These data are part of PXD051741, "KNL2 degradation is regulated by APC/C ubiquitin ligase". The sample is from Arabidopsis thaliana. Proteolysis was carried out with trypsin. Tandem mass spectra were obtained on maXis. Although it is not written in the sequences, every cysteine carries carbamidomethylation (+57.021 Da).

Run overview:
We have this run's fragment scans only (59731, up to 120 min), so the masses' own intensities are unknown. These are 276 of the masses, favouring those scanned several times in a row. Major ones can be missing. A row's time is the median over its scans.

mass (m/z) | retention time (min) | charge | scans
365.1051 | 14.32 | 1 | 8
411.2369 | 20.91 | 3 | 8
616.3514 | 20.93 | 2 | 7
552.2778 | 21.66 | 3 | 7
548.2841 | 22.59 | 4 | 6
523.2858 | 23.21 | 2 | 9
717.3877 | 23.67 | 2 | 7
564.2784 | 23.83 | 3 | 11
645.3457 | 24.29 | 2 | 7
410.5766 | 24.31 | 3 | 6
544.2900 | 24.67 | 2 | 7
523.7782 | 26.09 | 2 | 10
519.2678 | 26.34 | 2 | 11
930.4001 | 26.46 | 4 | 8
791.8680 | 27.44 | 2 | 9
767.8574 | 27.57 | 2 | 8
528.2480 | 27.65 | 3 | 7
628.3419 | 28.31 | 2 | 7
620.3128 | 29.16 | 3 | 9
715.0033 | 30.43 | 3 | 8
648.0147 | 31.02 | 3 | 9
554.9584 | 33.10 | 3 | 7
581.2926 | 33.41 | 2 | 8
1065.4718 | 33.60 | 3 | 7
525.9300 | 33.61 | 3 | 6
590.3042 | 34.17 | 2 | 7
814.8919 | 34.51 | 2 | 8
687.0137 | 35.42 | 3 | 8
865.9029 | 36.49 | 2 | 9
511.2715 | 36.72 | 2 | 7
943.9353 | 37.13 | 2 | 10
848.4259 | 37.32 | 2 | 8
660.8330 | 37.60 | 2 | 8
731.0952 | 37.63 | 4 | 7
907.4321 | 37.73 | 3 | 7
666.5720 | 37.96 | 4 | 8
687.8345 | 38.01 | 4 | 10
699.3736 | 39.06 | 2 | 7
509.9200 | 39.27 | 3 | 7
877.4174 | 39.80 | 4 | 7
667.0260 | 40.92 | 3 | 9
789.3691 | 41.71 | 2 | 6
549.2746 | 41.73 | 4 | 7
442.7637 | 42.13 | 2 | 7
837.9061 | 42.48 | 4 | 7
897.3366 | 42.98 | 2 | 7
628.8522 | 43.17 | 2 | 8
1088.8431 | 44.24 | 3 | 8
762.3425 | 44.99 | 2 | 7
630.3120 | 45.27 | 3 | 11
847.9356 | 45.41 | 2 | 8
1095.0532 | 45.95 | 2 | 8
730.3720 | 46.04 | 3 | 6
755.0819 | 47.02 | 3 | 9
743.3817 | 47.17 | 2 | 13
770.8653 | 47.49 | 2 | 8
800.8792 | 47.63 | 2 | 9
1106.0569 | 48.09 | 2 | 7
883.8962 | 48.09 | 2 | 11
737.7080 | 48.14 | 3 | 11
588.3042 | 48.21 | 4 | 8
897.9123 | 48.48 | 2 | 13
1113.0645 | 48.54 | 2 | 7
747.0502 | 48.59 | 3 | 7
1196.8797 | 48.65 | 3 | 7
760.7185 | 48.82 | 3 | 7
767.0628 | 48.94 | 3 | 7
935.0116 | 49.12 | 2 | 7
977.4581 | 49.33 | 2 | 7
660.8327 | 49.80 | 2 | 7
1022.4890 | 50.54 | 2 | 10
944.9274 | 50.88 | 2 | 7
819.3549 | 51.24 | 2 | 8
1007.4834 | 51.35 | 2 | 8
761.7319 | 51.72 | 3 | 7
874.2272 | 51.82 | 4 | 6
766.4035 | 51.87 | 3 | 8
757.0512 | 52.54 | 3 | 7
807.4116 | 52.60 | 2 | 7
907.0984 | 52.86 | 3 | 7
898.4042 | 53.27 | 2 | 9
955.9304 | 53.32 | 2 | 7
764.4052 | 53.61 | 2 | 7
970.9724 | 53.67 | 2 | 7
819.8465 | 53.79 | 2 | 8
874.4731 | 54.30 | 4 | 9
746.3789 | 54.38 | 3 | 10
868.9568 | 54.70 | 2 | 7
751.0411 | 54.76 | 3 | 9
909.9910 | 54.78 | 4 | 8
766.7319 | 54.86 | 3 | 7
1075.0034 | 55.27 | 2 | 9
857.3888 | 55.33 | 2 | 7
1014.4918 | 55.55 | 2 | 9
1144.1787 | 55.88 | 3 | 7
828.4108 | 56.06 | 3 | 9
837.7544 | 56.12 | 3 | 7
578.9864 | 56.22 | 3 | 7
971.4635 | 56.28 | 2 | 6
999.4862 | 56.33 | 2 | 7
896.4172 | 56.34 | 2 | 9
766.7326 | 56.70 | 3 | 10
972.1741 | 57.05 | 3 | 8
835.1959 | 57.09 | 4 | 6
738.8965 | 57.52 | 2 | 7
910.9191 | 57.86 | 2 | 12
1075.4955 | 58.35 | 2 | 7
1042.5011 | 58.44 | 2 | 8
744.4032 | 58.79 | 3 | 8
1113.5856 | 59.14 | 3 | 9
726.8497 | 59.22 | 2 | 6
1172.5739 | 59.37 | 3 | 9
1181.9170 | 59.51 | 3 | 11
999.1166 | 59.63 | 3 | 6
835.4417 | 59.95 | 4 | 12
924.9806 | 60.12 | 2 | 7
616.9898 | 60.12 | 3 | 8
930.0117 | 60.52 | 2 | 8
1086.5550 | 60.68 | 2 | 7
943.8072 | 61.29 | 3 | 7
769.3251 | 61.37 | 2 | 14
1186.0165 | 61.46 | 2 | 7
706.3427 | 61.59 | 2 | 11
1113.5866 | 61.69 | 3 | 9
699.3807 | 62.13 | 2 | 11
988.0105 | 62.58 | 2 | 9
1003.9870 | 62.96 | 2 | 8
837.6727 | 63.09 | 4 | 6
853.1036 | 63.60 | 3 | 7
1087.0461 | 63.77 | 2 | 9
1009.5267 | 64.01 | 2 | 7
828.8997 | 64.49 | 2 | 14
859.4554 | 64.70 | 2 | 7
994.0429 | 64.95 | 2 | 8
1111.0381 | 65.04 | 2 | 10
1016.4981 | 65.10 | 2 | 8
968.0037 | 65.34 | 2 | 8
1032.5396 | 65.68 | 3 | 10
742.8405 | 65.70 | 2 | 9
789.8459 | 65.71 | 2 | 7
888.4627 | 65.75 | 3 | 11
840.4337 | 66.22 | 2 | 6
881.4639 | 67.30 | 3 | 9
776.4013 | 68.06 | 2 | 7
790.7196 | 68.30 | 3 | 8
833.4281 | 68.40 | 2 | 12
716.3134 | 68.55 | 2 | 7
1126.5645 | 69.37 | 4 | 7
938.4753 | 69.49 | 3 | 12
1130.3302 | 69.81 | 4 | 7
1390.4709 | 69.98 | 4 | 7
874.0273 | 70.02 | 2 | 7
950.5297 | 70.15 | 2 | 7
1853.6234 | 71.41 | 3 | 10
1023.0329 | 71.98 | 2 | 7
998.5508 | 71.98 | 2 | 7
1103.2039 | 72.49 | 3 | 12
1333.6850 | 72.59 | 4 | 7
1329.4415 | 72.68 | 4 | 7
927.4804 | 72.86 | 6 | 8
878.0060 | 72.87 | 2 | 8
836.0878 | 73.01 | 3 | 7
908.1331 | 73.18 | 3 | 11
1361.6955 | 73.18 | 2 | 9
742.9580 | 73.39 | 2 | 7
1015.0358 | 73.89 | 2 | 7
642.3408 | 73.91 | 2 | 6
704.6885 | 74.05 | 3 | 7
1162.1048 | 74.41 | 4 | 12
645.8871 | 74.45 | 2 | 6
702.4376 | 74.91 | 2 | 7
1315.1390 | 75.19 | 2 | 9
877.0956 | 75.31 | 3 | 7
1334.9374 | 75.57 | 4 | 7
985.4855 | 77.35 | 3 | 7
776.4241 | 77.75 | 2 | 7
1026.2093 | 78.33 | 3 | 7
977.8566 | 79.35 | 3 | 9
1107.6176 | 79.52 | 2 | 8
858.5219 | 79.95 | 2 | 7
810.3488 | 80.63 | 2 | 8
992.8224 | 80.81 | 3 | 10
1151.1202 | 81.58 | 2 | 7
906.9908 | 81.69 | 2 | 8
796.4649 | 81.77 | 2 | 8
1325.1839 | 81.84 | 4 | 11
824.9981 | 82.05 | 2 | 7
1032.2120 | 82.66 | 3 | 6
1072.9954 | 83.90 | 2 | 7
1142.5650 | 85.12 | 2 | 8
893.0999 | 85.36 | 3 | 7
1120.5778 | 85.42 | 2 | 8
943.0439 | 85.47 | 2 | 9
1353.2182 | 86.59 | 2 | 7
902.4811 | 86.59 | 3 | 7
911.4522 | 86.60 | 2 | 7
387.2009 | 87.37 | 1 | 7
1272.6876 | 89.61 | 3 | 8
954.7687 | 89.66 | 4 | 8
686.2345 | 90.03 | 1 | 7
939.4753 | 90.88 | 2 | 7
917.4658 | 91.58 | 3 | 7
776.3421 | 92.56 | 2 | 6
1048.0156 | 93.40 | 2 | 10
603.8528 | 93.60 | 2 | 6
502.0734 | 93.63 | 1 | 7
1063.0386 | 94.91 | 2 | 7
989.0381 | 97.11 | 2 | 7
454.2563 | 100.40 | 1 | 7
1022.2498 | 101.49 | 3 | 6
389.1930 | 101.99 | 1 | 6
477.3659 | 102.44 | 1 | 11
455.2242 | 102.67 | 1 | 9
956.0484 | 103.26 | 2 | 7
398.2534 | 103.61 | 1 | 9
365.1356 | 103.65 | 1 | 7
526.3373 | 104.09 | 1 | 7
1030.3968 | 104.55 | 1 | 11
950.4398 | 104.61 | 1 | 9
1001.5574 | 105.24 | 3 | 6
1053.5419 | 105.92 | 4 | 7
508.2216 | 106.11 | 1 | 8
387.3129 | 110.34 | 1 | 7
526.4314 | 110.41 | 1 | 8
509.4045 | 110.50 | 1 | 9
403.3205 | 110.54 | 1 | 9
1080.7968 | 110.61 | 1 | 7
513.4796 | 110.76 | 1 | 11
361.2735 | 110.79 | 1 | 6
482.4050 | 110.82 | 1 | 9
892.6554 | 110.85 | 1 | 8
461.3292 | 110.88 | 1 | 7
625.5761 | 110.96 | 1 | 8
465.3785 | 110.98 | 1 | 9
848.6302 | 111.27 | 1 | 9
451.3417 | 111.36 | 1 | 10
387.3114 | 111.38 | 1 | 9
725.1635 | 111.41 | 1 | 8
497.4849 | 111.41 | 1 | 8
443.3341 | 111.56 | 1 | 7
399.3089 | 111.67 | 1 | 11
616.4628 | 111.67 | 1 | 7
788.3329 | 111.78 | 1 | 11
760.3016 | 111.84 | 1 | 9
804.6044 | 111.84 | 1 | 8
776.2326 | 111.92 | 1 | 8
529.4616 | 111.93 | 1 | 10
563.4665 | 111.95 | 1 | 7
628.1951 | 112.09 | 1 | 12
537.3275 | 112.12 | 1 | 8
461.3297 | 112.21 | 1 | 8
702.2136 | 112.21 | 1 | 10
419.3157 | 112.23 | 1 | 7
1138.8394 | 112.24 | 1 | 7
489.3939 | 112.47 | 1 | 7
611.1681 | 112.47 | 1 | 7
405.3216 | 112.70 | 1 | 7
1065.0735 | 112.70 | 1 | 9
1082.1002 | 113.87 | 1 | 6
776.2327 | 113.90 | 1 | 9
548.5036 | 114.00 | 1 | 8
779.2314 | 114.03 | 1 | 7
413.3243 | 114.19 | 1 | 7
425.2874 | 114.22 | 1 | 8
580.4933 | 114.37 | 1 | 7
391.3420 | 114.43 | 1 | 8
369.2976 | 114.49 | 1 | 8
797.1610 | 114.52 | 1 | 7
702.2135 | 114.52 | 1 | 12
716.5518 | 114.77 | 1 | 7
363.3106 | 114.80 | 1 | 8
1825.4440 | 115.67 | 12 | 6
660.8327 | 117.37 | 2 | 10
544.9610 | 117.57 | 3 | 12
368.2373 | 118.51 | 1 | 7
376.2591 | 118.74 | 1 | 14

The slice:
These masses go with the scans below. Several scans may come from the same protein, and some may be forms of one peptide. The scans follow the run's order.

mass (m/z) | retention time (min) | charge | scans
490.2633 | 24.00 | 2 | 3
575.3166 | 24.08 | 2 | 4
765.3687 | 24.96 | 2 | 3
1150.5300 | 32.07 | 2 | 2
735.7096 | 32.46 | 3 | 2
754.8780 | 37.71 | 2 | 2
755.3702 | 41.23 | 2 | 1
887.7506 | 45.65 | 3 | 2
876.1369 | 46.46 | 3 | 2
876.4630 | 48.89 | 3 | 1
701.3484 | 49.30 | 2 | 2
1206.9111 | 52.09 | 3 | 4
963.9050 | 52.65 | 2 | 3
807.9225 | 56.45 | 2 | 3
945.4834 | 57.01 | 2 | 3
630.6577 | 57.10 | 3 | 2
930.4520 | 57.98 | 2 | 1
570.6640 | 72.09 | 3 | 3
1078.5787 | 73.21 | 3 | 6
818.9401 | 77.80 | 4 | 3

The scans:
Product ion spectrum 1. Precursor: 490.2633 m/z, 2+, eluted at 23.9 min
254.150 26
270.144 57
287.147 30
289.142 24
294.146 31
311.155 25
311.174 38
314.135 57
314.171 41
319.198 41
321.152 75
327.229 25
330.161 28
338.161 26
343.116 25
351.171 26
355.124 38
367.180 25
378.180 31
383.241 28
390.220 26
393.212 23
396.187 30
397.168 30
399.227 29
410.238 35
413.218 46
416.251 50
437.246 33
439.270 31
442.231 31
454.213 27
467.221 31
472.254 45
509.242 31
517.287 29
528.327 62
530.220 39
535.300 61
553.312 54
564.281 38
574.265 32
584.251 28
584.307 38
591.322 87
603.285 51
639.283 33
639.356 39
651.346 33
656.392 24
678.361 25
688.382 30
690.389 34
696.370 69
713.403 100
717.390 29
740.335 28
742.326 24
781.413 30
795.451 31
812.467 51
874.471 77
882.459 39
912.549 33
Marked peaks:
y3	319.198
y4	416.251
y5	553.312
y7	781.413
y8	882.459
b3	314.135
b5	564.281
y4-NH3	399.227
y5-H2O	535.300
Putative peptide: PTDLHPATK
P(correct): 0.99
From: DNA gyrase subunit B, mitochondrial (GYRBM, Q94BZ7)

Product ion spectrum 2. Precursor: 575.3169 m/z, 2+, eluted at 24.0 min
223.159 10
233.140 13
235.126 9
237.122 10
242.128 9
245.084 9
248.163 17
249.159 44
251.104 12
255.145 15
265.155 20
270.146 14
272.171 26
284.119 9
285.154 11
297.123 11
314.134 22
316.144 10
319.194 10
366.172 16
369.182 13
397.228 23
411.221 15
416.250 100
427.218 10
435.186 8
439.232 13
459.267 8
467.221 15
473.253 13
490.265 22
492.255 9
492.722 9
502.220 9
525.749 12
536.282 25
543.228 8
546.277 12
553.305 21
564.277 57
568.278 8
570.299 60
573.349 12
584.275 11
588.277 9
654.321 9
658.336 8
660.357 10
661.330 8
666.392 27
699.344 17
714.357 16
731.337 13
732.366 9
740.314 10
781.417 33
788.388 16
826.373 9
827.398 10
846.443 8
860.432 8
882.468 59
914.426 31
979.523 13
Against scan 1, this peptide measures about 170.11 Da heavier. The peaks in common include scan 1's y3, y4, y5, y7 and y8.
Marked peaks:
y2	248.163
y3	319.194
y4	416.250
y5	553.305
y6	666.392
y7	781.417
y8	882.468
y9	979.523
y9++	490.265
y5-NH3	536.282
internal PAT	270.146
internal PTD	314.134
internal IPTD	427.218
internal TDLH	467.221
internal PTDLH	564.277
internal PTDLHP	661.330
Putative peptide: GIPTDLHPATK
P(correct): 0.99
From: DNA gyrase subunit B, mitochondrial (GYRBM, Q94BZ7)

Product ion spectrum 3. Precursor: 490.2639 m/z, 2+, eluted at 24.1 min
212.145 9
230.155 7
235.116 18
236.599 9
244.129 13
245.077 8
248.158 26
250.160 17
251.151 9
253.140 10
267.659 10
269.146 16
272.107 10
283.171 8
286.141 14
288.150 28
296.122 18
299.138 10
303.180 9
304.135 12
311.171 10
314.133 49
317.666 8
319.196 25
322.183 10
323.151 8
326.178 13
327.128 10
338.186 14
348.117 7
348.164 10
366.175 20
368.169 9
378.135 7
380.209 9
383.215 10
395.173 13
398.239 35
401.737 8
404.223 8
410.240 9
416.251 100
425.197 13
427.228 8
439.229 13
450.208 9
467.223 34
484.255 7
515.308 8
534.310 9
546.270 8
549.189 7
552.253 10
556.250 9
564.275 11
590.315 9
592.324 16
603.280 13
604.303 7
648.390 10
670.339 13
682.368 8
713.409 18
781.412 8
Same precursor as scan 1 and at about the same time. Shared peaks include that scan's b3, b5, y3, y4 and y7.
Marked peaks:
y2	248.158
y3	319.196
y4	416.251
y7	781.412
b3	314.133
b5	564.275
y4-H2O	398.239
y6-H2O	648.390
b3-H2O	296.122
b5-H2O	546.270
a3	286.141
internal DLH	366.175
internal TDLH	467.223
Putative peptide: PTDLHPATK
P(correct): 0.95
From: DNA gyrase subunit B, mitochondrial (GYRBM, Q94BZ7)

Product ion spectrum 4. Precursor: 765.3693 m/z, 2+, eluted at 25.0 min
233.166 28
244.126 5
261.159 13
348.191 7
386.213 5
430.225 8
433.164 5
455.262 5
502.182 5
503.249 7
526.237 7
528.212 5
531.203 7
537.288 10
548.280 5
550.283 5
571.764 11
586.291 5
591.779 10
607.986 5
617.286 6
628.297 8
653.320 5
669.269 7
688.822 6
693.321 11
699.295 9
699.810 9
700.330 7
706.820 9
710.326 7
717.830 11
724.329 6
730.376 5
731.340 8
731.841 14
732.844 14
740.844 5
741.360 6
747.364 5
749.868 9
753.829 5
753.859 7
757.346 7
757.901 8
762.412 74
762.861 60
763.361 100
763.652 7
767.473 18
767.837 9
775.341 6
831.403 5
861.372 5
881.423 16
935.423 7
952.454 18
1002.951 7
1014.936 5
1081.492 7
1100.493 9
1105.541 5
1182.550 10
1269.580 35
Marked peaks:
y5	537.288
y8	881.423
y9	952.454
y10	1081.492
y11	1182.550
y11++	591.779
y12	1269.580
b2	261.159
b3	348.191
y9-NH3	935.423
a2	233.166
Putative peptide: FLSTEASQETTTSK
P(correct): 0.90
From: DNA gyrase subunit B, mitochondrial (GYRBM, Q94BZ7)

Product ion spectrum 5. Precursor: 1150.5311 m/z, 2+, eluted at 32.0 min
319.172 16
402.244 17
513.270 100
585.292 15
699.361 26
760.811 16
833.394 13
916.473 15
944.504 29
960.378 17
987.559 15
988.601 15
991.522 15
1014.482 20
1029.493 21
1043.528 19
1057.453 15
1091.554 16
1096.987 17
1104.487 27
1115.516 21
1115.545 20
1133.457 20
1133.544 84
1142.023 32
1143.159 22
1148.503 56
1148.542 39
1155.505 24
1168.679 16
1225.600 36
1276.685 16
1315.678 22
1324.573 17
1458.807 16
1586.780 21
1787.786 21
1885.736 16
Marked peaks:
y5	513.270
y7	699.361
y11	1029.493
y13	1225.600
b19	1787.786
b11-H2O	1057.453
parent-NH3++	1142.023
Putative peptide: TPEETSAANSSPVDGSASVPGPDK
P(correct): 0.60
Runners-up: something unlisted [0.40]
From: Phosphatidylinositol 3,4,5-trisphosphate 3-phosphatase and protein-tyrosine-phosphatase PTEN2A (PTEN2A, Q9LT75), if the peptide is right

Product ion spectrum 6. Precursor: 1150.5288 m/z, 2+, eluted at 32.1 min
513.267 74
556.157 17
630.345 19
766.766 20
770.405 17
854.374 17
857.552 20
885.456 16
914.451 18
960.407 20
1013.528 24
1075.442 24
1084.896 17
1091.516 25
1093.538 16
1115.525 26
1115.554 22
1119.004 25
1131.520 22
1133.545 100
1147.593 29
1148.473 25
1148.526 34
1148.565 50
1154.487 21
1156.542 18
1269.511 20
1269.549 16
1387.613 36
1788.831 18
Marked peaks:
y5	513.267
y8	770.405
y10	914.451
b11	1075.442
b12-H2O	1154.487
Putative peptide: TPEETSAANSSPVDGSASVPGPDK
P(correct): 0.60
Runners-up: something unlisted [0.40]
From: Phosphatidylinositol 3,4,5-trisphosphate 3-phosphatase and protein-tyrosine-phosphatase PTEN2A (PTEN2A, Q9LT75), if the peptide is right

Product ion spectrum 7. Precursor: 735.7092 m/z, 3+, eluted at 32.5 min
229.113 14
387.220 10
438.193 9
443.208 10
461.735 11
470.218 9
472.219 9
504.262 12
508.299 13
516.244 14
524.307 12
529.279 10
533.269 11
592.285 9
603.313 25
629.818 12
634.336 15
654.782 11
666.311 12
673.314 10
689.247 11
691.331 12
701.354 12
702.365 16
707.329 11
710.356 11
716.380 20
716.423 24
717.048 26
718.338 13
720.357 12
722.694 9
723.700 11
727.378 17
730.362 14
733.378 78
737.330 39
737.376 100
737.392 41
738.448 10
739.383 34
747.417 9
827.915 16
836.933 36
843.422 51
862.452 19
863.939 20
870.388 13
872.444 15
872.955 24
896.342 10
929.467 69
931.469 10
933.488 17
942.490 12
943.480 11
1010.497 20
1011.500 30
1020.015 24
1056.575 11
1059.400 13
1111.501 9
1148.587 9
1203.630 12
Marked peaks:
y6	634.336
y7	747.417
y8	862.452
y9	933.488
y11	1148.587
y16++	836.933
y17++	872.444
b5	533.269
b9	929.467
b10++	529.279
y12-H2O++	629.818
y16-H2O++	827.915
y17-NH3++	863.939
b5-NH3	516.244
b7-NH3	701.354
Putative peptide: ALYNAGKPNQQSADLSIDTAK
P(correct): 0.90
From: Mediator of RNA polymerase II transcription subunit 25 (MED25, Q7XYY2)

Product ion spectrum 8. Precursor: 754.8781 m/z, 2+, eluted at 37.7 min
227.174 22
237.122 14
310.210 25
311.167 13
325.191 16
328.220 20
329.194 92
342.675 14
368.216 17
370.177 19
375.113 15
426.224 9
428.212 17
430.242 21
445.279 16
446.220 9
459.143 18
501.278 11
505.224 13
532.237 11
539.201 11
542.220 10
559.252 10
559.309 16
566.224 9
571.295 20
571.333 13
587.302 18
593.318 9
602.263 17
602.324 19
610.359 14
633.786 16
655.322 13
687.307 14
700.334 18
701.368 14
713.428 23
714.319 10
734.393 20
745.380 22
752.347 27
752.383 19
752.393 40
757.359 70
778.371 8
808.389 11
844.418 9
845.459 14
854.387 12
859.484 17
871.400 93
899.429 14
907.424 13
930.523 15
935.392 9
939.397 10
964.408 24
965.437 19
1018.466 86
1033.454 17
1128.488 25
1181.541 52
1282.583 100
Marked peaks:
y3	329.194
y5	571.295
y6	700.334
y7	757.359
y8	871.400
y9	1018.466
y10	1181.541
y11	1282.583
b2	227.174
b3	328.220
b6	752.393
y7-H2O++	370.177
y8-NH3	854.387
b3-H2O	310.210
b6-H2O	734.393
Putative peptide: ILTYFNGENQPGR
P(correct): 0.99
From: Phosphatidylinositol 3,4,5-trisphosphate 3-phosphatase and protein-tyrosine-phosphatase PTEN2A (PTEN2A, Q9LT75)

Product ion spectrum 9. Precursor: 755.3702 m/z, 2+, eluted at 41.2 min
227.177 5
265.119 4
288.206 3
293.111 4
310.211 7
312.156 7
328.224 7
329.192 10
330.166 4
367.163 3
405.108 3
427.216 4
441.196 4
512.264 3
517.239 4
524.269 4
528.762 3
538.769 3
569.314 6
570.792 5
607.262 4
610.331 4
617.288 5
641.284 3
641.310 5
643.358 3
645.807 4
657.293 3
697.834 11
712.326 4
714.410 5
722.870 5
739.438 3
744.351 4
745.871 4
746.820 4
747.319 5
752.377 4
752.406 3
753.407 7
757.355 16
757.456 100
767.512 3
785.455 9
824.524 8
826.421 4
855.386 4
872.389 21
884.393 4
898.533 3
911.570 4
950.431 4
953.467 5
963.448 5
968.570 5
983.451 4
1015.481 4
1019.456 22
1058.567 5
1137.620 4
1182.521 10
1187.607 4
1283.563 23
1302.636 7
Relative to scan 8, this peptide measures about 0.98 Da heavier. Recurring here: scan 8's b2, b3, y3 and y7. Moved by the same mass: scan 8's y8 to 872.389, y9 to 1019.456, y10 to 1182.521, y11 to 1283.563.
Marked peaks:
y3	329.192
y7	757.355
y8	872.389
y9	1019.456
y10	1182.521
y11	1283.563
b2	227.177
b3	328.224
b3-H2O	310.211
Putative peptide: ILTYFN(deam)GENQPGR
P(correct): 0.99
From: Phosphatidylinositol 3,4,5-trisphosphate 3-phosphatase and protein-tyrosine-phosphatase PTEN2A (PTEN2A, Q9LT75)

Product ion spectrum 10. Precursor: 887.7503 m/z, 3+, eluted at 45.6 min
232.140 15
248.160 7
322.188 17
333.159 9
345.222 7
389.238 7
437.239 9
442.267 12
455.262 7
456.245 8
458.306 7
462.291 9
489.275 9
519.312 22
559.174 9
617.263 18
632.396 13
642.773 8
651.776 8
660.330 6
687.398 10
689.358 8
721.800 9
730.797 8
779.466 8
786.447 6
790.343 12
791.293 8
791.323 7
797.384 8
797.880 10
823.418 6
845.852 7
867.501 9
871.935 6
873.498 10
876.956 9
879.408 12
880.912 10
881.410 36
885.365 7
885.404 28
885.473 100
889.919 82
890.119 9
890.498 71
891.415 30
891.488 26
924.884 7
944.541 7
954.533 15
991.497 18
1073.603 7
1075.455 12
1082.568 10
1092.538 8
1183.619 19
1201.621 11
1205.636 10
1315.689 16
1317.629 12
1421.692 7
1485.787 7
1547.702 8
Marked peaks:
y2	248.160
y4	462.291
y5	519.312
y6	632.396
y7	779.466
y10	1082.568
y11	1183.619
b10	1075.455
Putative peptide: SPQTNDTTTEGTSSATESSFIGTITK
P(correct): 0.90
From: Phosphatidylinositol 3,4,5-trisphosphate 3-phosphatase and protein-tyrosine-phosphatase PTEN2A (PTEN2A, Q9LT75)

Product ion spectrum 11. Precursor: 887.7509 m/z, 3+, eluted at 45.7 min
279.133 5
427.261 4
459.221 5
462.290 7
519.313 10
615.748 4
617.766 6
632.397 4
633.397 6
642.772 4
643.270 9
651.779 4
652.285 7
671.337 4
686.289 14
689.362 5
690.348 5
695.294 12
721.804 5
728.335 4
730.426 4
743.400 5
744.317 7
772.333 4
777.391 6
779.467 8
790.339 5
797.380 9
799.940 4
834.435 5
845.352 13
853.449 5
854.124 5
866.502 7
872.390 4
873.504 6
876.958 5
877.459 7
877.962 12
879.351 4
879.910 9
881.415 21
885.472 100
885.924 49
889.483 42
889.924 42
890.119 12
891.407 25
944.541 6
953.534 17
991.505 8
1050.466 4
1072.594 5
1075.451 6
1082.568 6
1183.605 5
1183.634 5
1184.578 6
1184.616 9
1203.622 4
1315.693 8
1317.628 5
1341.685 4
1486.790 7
The same precursor as scan 10 and at about the same time. The peaks in common include scan 10's b10, y4, y5, y6, y7, y10 and y11.
Marked peaks:
y4	462.290
y5	519.313
y6	632.397
y7	779.467
y8	866.502
y9	953.534
y10	1082.568
y11	1183.634
y13	1341.685
y13++	671.337
b6	643.270
b7	744.317
b8	845.352
b10	1075.451
Putative peptide: SPQTNDTTTEGTSSATESSFIGTITK
P(correct): 0.99
From: Phosphatidylinositol 3,4,5-trisphosphate 3-phosphatase and protein-tyrosine-phosphatase PTEN2A (PTEN2A, Q9LT75)

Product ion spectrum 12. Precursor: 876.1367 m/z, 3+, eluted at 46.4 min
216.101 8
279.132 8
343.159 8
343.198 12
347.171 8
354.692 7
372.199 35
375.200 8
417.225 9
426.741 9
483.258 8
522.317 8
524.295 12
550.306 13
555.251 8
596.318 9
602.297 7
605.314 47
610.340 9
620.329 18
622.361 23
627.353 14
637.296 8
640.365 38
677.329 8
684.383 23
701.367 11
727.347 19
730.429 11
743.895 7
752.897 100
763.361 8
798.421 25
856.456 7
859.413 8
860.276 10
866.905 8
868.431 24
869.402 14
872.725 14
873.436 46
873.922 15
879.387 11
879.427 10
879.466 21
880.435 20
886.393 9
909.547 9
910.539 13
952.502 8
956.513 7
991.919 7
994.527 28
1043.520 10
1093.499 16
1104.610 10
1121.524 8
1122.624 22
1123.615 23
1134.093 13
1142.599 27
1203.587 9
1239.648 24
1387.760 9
Marked peaks:
y3	417.225
y5	627.353
y6	684.383
y7	798.421
y10	1043.520
y11	1142.599
y12	1239.648
y12++	620.329
y15++	752.897
b4	343.198
b7	640.365
b12	1122.624
b15	1387.760
y5-NH3	610.340
y15-H2O++	743.895
y23-NH3++	1134.093
b7-H2O	622.361
b12-H2O	1104.610
internal PVTGQ	483.258
Putative peptide: ATVAPSIPVTGQPPAPVSSANGPIQNR
P(correct): 0.45
Runners-up: ATVAPSLPVTGQPPAPVSSANGPIQNR [0.45]
Mass alone cannot separate the I and L versions.
From: Mediator of RNA polymerase II transcription subunit 25 (MED25, Q7XYY2)

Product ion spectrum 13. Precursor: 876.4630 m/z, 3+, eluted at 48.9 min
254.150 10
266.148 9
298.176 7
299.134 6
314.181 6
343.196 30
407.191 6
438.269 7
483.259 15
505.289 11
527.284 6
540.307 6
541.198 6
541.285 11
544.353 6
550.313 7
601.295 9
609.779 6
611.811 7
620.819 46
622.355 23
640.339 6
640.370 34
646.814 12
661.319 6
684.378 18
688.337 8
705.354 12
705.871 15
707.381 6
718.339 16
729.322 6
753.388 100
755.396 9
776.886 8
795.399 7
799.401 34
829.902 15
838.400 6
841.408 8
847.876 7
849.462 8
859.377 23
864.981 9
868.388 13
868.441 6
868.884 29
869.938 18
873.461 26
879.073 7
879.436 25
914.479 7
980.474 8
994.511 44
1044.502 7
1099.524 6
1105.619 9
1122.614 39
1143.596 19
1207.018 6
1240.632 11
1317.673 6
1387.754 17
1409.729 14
Marked peaks:
y5++	314.181
y6	684.378
y7	799.401
y10	1044.502
y11	1143.596
y12	1240.632
y12++	620.819
y15++	753.388
y20++	994.511
b4	343.196
b6	527.284
b7	640.370
b12	1122.614
b15	1387.754
y12-H2O++	611.811
b3-H2O	254.150
b7-H2O	622.355
internal PPA	266.148
internal PSI	298.176
internal PVTGQ	483.259
Putative peptide: ATVAPSIPVTGQPPAPVSSAN(deam)GPIQNR
P(correct): 0.45
Runners-up: ATVAPSLPVTGQPPAPVSSAN(deam)GPIQNR [0.45]
Mass alone cannot separate the I and L versions.
From: Mediator of RNA polymerase II transcription subunit 25 (MED25, Q7XYY2)

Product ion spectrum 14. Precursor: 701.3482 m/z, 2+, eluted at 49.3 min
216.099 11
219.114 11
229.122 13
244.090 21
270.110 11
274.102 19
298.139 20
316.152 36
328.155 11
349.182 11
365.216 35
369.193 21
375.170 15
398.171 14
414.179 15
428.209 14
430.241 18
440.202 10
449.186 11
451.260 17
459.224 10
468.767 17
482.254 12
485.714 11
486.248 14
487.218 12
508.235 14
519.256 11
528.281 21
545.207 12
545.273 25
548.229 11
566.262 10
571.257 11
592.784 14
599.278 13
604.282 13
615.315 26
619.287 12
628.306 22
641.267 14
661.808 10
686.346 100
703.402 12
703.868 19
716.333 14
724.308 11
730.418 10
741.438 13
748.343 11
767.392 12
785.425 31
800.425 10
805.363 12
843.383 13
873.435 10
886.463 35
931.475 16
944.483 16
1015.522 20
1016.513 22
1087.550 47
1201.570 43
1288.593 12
Marked peaks:
y3	365.216
y4	528.281
y5	615.315
y6	686.346
y7	785.425
y8	886.463
y9	1015.522
y11	1201.570
y12	1288.593
b3	316.152
b7	716.333
y11-NH3++	592.784
b3-H2O	298.139
b6-H2O	599.278
internal SDA	274.102
internal SYF	398.171
Putative peptide: LSDAETVASYFAK
P(correct): 0.99
From: Mediator of RNA polymerase II transcription subunit 25 (MED25, Q7XYY2)

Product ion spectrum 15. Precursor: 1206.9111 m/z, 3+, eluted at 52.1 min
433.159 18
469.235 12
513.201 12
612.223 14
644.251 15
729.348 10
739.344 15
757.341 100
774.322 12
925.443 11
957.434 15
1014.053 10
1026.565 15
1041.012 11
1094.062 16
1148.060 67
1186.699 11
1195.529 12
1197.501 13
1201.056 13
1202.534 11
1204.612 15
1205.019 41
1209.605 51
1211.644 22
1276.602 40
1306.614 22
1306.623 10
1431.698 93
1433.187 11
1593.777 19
Marked peaks:
y23++	1148.060
y26++	1276.602
y30++	1431.698
y33++	1593.777
b4	433.159
b6	644.251
b7	757.341
b9	925.443
b14-H2O	1306.623
a7	729.348
Putative peptide: (ac)-SSESPNLPAAAGTVPDNHPPPPPVVTAAEAGSDDSPK
P(correct): 0.60
Runners-up: something unlisted [0.40]
From: Phosphatidylinositol 3,4,5-trisphosphate 3-phosphatase and protein-tyrosine-phosphatase PTEN2A (PTEN2A, Q9LT75), if the peptide is right

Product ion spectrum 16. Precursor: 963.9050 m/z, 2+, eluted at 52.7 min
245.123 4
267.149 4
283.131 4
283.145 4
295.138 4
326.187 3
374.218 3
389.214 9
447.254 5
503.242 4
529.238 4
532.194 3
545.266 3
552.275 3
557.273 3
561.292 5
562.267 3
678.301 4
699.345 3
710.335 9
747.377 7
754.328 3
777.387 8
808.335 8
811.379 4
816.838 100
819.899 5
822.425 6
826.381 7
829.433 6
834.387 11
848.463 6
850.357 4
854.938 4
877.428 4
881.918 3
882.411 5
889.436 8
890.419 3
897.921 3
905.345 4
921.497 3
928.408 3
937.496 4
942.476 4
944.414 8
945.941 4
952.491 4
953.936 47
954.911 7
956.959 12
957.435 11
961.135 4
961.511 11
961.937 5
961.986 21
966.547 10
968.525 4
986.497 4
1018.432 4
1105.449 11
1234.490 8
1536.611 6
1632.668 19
Marked peaks:
y3	389.214
y4	552.275
y5	699.345
y8	1105.449
y9	1234.490
y13	1632.668
y13++	816.838
y13-NH3++	808.335
a2	267.149
parent-H2O++	954.911
Putative peptide: FFPTAEECMDFYNQK
P(correct): 0.90
From: Phosphatidylinositol 3,4,5-trisphosphate 3-phosphatase and protein-tyrosine-phosphatase PTEN2A (PTEN2A, Q9LT75)

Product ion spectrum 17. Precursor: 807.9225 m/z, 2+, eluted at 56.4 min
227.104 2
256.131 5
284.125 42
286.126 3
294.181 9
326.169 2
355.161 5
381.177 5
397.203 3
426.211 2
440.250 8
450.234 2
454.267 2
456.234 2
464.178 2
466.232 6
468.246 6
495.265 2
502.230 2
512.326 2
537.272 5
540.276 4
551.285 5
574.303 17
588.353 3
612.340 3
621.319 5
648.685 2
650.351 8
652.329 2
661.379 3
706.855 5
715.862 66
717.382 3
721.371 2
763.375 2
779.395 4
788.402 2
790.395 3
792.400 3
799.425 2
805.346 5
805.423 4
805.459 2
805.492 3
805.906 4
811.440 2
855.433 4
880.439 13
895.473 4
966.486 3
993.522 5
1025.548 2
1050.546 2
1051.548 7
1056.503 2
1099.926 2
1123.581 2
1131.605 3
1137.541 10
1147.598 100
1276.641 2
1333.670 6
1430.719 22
Marked peaks:
y2	294.181
y4	466.232
y5	537.272
y6	650.351
y7	779.395
y8	880.439
y9	993.522
y10	1050.546
y11	1147.598
y11++	574.303
y12	1276.641
y13	1333.670
y14	1430.719
y14++	715.862
b5	468.246
y14-H2O++	706.855
b5-H2O	450.234
b12-H2O	1131.605
a5	440.250
internal EP	227.104
internal PGE	284.125
internal PGEP	381.177
internal PGEPGL	551.285
Putative peptide: ALPGEPGLTELAGDFK
P(correct): 0.99
From: Phosphatidylinositol 3,4,5-trisphosphate 3-phosphatase and protein-tyrosine-phosphatase PTEN2A (PTEN2A, Q9LT75)

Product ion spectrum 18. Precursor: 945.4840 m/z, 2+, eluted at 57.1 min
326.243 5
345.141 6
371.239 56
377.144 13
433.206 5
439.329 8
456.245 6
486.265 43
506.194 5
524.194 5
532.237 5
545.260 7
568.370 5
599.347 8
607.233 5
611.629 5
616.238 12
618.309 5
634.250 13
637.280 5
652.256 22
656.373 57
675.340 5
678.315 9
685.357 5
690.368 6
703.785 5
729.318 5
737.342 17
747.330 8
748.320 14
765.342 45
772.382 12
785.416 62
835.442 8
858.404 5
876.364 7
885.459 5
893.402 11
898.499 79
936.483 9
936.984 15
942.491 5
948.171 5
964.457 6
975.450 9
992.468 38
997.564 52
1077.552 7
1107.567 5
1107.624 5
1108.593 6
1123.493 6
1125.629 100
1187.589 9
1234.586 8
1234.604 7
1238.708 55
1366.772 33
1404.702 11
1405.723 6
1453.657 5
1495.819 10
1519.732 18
Marked peaks:
y3	371.239
y4	486.265
y5	599.347
y6	656.373
y7	785.416
y8	898.499
y9	997.564
y10	1125.629
y11	1238.708
y12	1366.772
y13	1495.819
y15++	835.442
b5	524.194
b6	652.256
b7	765.342
b8	893.402
b9	992.468
b11	1234.604
b13	1404.702
b14	1519.732
y10-H2O	1107.624
y10-NH3	1108.593
b4-H2O	377.144
b5-H2O	506.194
b6-H2O	634.250
b7-H2O	747.330
b7-NH3	748.320
b8-NH3	876.364
b9-NH3	975.450
a7	737.342
parent-H2O++	936.483
internal SEQ	345.141
parent-H2O++ 13C	936.984
Putative peptide: GYSSEQIQVLEGLDPVR
P(correct): 0.99
From: DNA gyrase subunit B, mitochondrial (GYRBM, Q94BZ7)

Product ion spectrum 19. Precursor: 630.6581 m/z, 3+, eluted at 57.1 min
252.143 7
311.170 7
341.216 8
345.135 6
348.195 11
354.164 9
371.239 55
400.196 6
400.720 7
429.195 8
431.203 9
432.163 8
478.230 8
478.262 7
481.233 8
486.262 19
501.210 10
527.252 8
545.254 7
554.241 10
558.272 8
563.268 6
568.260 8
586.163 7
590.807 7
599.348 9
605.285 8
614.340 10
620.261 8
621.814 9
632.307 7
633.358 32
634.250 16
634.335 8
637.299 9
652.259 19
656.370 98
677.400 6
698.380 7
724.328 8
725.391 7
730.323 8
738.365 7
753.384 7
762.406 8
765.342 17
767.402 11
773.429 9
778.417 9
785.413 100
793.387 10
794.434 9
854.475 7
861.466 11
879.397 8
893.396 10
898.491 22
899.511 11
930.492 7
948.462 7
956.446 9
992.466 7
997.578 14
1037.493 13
Same neutral mass as scan 18, in a different charge state and at about the same time. Shared peaks include scan 18's b9, y3, y4, y5, y6, y7, y8 and y9.
Marked peaks:
y3	371.239
y4	486.262
y5	599.348
y6	656.370
y7	785.413
y8	898.491
y9	997.578
b6	652.259
b7	765.342
b8	893.396
b9	992.466
y7-H2O	767.402
b6-H2O	634.250
internal IQV	341.216
Putative peptide: GYSSEQIQVLEGLDPVR
P(correct): 0.99
From: DNA gyrase subunit B, mitochondrial (GYRBM, Q94BZ7)

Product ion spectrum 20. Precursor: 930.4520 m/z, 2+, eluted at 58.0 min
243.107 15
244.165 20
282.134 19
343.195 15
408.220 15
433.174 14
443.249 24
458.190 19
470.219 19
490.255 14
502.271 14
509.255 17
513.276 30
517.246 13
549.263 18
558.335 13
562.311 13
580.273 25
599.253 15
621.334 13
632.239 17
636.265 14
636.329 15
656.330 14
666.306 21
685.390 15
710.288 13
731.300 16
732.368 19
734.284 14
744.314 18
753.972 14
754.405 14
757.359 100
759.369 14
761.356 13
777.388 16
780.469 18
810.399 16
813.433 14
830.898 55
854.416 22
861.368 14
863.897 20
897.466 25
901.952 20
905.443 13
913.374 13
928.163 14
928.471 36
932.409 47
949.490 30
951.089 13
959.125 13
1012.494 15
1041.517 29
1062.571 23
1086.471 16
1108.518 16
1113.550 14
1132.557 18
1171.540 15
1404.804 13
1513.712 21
Marked peaks:
y4	513.276
b2	243.107
b5	632.239
b6	731.300
Putative peptide: NQMEEVINFLETQHK
P(correct): 0.90
From: Phosphatidylinositol 3,4,5-trisphosphate 3-phosphatase and protein-tyrosine-phosphatase PTEN2A (PTEN2A, Q9LT75)

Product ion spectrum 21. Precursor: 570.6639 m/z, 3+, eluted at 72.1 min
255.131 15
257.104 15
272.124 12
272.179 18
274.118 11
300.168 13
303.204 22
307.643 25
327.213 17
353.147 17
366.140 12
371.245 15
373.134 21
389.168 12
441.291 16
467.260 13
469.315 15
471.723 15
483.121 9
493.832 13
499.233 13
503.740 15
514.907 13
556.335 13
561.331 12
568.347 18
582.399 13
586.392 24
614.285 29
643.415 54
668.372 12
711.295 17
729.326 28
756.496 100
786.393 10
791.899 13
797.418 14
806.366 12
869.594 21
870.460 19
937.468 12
Marked peaks:
y3	303.204
y6	586.392
y7	643.415
y8	756.496
y9	869.594
b3	373.134
b5	614.285
b6-NH3	711.295
b8-NH3	937.468
Putative peptide: NEEIQNLILGLGLGVK
P(correct): 0.90
From: DNA gyrase subunit B, mitochondrial (GYRBM, Q94BZ7) (or a close relative)

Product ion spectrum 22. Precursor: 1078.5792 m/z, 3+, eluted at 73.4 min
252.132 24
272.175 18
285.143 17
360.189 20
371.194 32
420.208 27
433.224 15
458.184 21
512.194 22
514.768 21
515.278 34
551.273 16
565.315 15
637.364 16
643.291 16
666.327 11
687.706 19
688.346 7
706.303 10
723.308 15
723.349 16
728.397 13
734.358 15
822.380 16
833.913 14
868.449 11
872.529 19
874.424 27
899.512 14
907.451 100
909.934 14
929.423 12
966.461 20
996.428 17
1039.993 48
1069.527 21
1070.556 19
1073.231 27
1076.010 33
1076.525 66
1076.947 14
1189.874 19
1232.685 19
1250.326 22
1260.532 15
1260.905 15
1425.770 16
Marked peaks: -
Putative peptide: unidentified

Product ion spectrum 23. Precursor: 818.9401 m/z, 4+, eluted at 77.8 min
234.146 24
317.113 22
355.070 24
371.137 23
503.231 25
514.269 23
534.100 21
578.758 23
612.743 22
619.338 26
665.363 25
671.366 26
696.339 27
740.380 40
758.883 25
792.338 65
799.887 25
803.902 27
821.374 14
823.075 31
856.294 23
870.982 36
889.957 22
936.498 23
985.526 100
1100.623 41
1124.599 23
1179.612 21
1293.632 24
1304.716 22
Marked peaks:
y2	234.146
y10	1100.623
y11++	619.338
y17++	985.526
b6	671.366
b9++	514.269
y20-NH3++	1179.612
b13-NH3++	758.883
Putative peptide: KIVDQSVQEYLTEFLELHPDVLESIISK
P(correct): 0.60
Runners-up: something unlisted [0.40]
From: a variant or close relative of DNA gyrase subunit B, mitochondrial (GYRBM, Q94BZ7), if the peptide is right

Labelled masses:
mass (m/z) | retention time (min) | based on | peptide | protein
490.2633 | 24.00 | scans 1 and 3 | PTDLHPATK | GYRBM
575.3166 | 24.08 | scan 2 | GIPTDLHPATK | GYRBM
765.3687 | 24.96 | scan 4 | FLSTEASQETTTSK | GYRBM
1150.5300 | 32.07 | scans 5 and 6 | TPEETSAANSSPVDGSASVPGPDK (uncertain) | PTEN2A, if the peptide is right
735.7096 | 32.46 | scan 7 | ALYNAGKPNQQSADLSIDTAK | MED25
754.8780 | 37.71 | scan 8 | ILTYFNGENQPGR | PTEN2A
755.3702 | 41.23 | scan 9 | ILTYFN(deam)GENQPGR | PTEN2A
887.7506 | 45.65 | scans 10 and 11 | SPQTNDTTTEGTSSATESSFIGTITK | PTEN2A
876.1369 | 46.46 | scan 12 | ATVAPSIPVTGQPPAPVSSANGPIQNR (I or L uncertain) | MED25
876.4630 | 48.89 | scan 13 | ATVAPSIPVTGQPPAPVSSAN(deam)GPIQNR (I or L uncertain) | MED25
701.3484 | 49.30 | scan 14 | LSDAETVASYFAK | MED25
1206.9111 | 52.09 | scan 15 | (ac)-SSESPNLPAAAGTVPDNHPPPPPVVTAAEAGSDDSPK (uncertain) | PTEN2A, if the peptide is right
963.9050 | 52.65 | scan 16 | FFPTAEECMDFYNQK | PTEN2A
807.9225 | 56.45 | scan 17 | ALPGEPGLTELAGDFK | PTEN2A
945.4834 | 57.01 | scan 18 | GYSSEQIQVLEGLDPVR | GYRBM
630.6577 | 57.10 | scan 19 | GYSSEQIQVLEGLDPVR | GYRBM
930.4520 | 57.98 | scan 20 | NQMEEVINFLETQHK | PTEN2A
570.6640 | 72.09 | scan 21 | NEEIQNLILGLGLGVK | GYRBM (or a close relative)
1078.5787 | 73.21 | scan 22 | unassigned | -
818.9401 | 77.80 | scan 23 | KIVDQSVQEYLTEFLELHPDVLESIISK (uncertain) | a variant or close relative of GYRBM, if the peptide is right

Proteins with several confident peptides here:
- Scans 1, 2, 3, 4, 18, 19 and 21: 5 peptides of DNA gyrase subunit B, mitochondrial (GYRBM, Q94BZ7). These scans cover residues 76-106, 162-172 and 559-574 of its 732 residues. 1 of the peptides could also come from a close relative. Scan 23 may belong here too.
- Scans 7, 12, 13 and 14: 3 peptides of Mediator of RNA polymerase II transcription subunit 25 (MED25, Q7XYY2). These scans cover residues 166-178, 196-216 and 254-280 of its 836 residues.
- Scans 8, 9, 10, 11, 16, 17 and 20: 5 peptides of Phosphatidylinositol 3,4,5-trisphosphate 3-phosphatase and protein-tyrosine-phosphatase PTEN2A (PTEN2A, Q9LT75). These scans cover residues 94-119, 187-201, 283-297, 320-332 and 391-406 of its 611 residues. Scans 5, 6 and 15 may belong here too.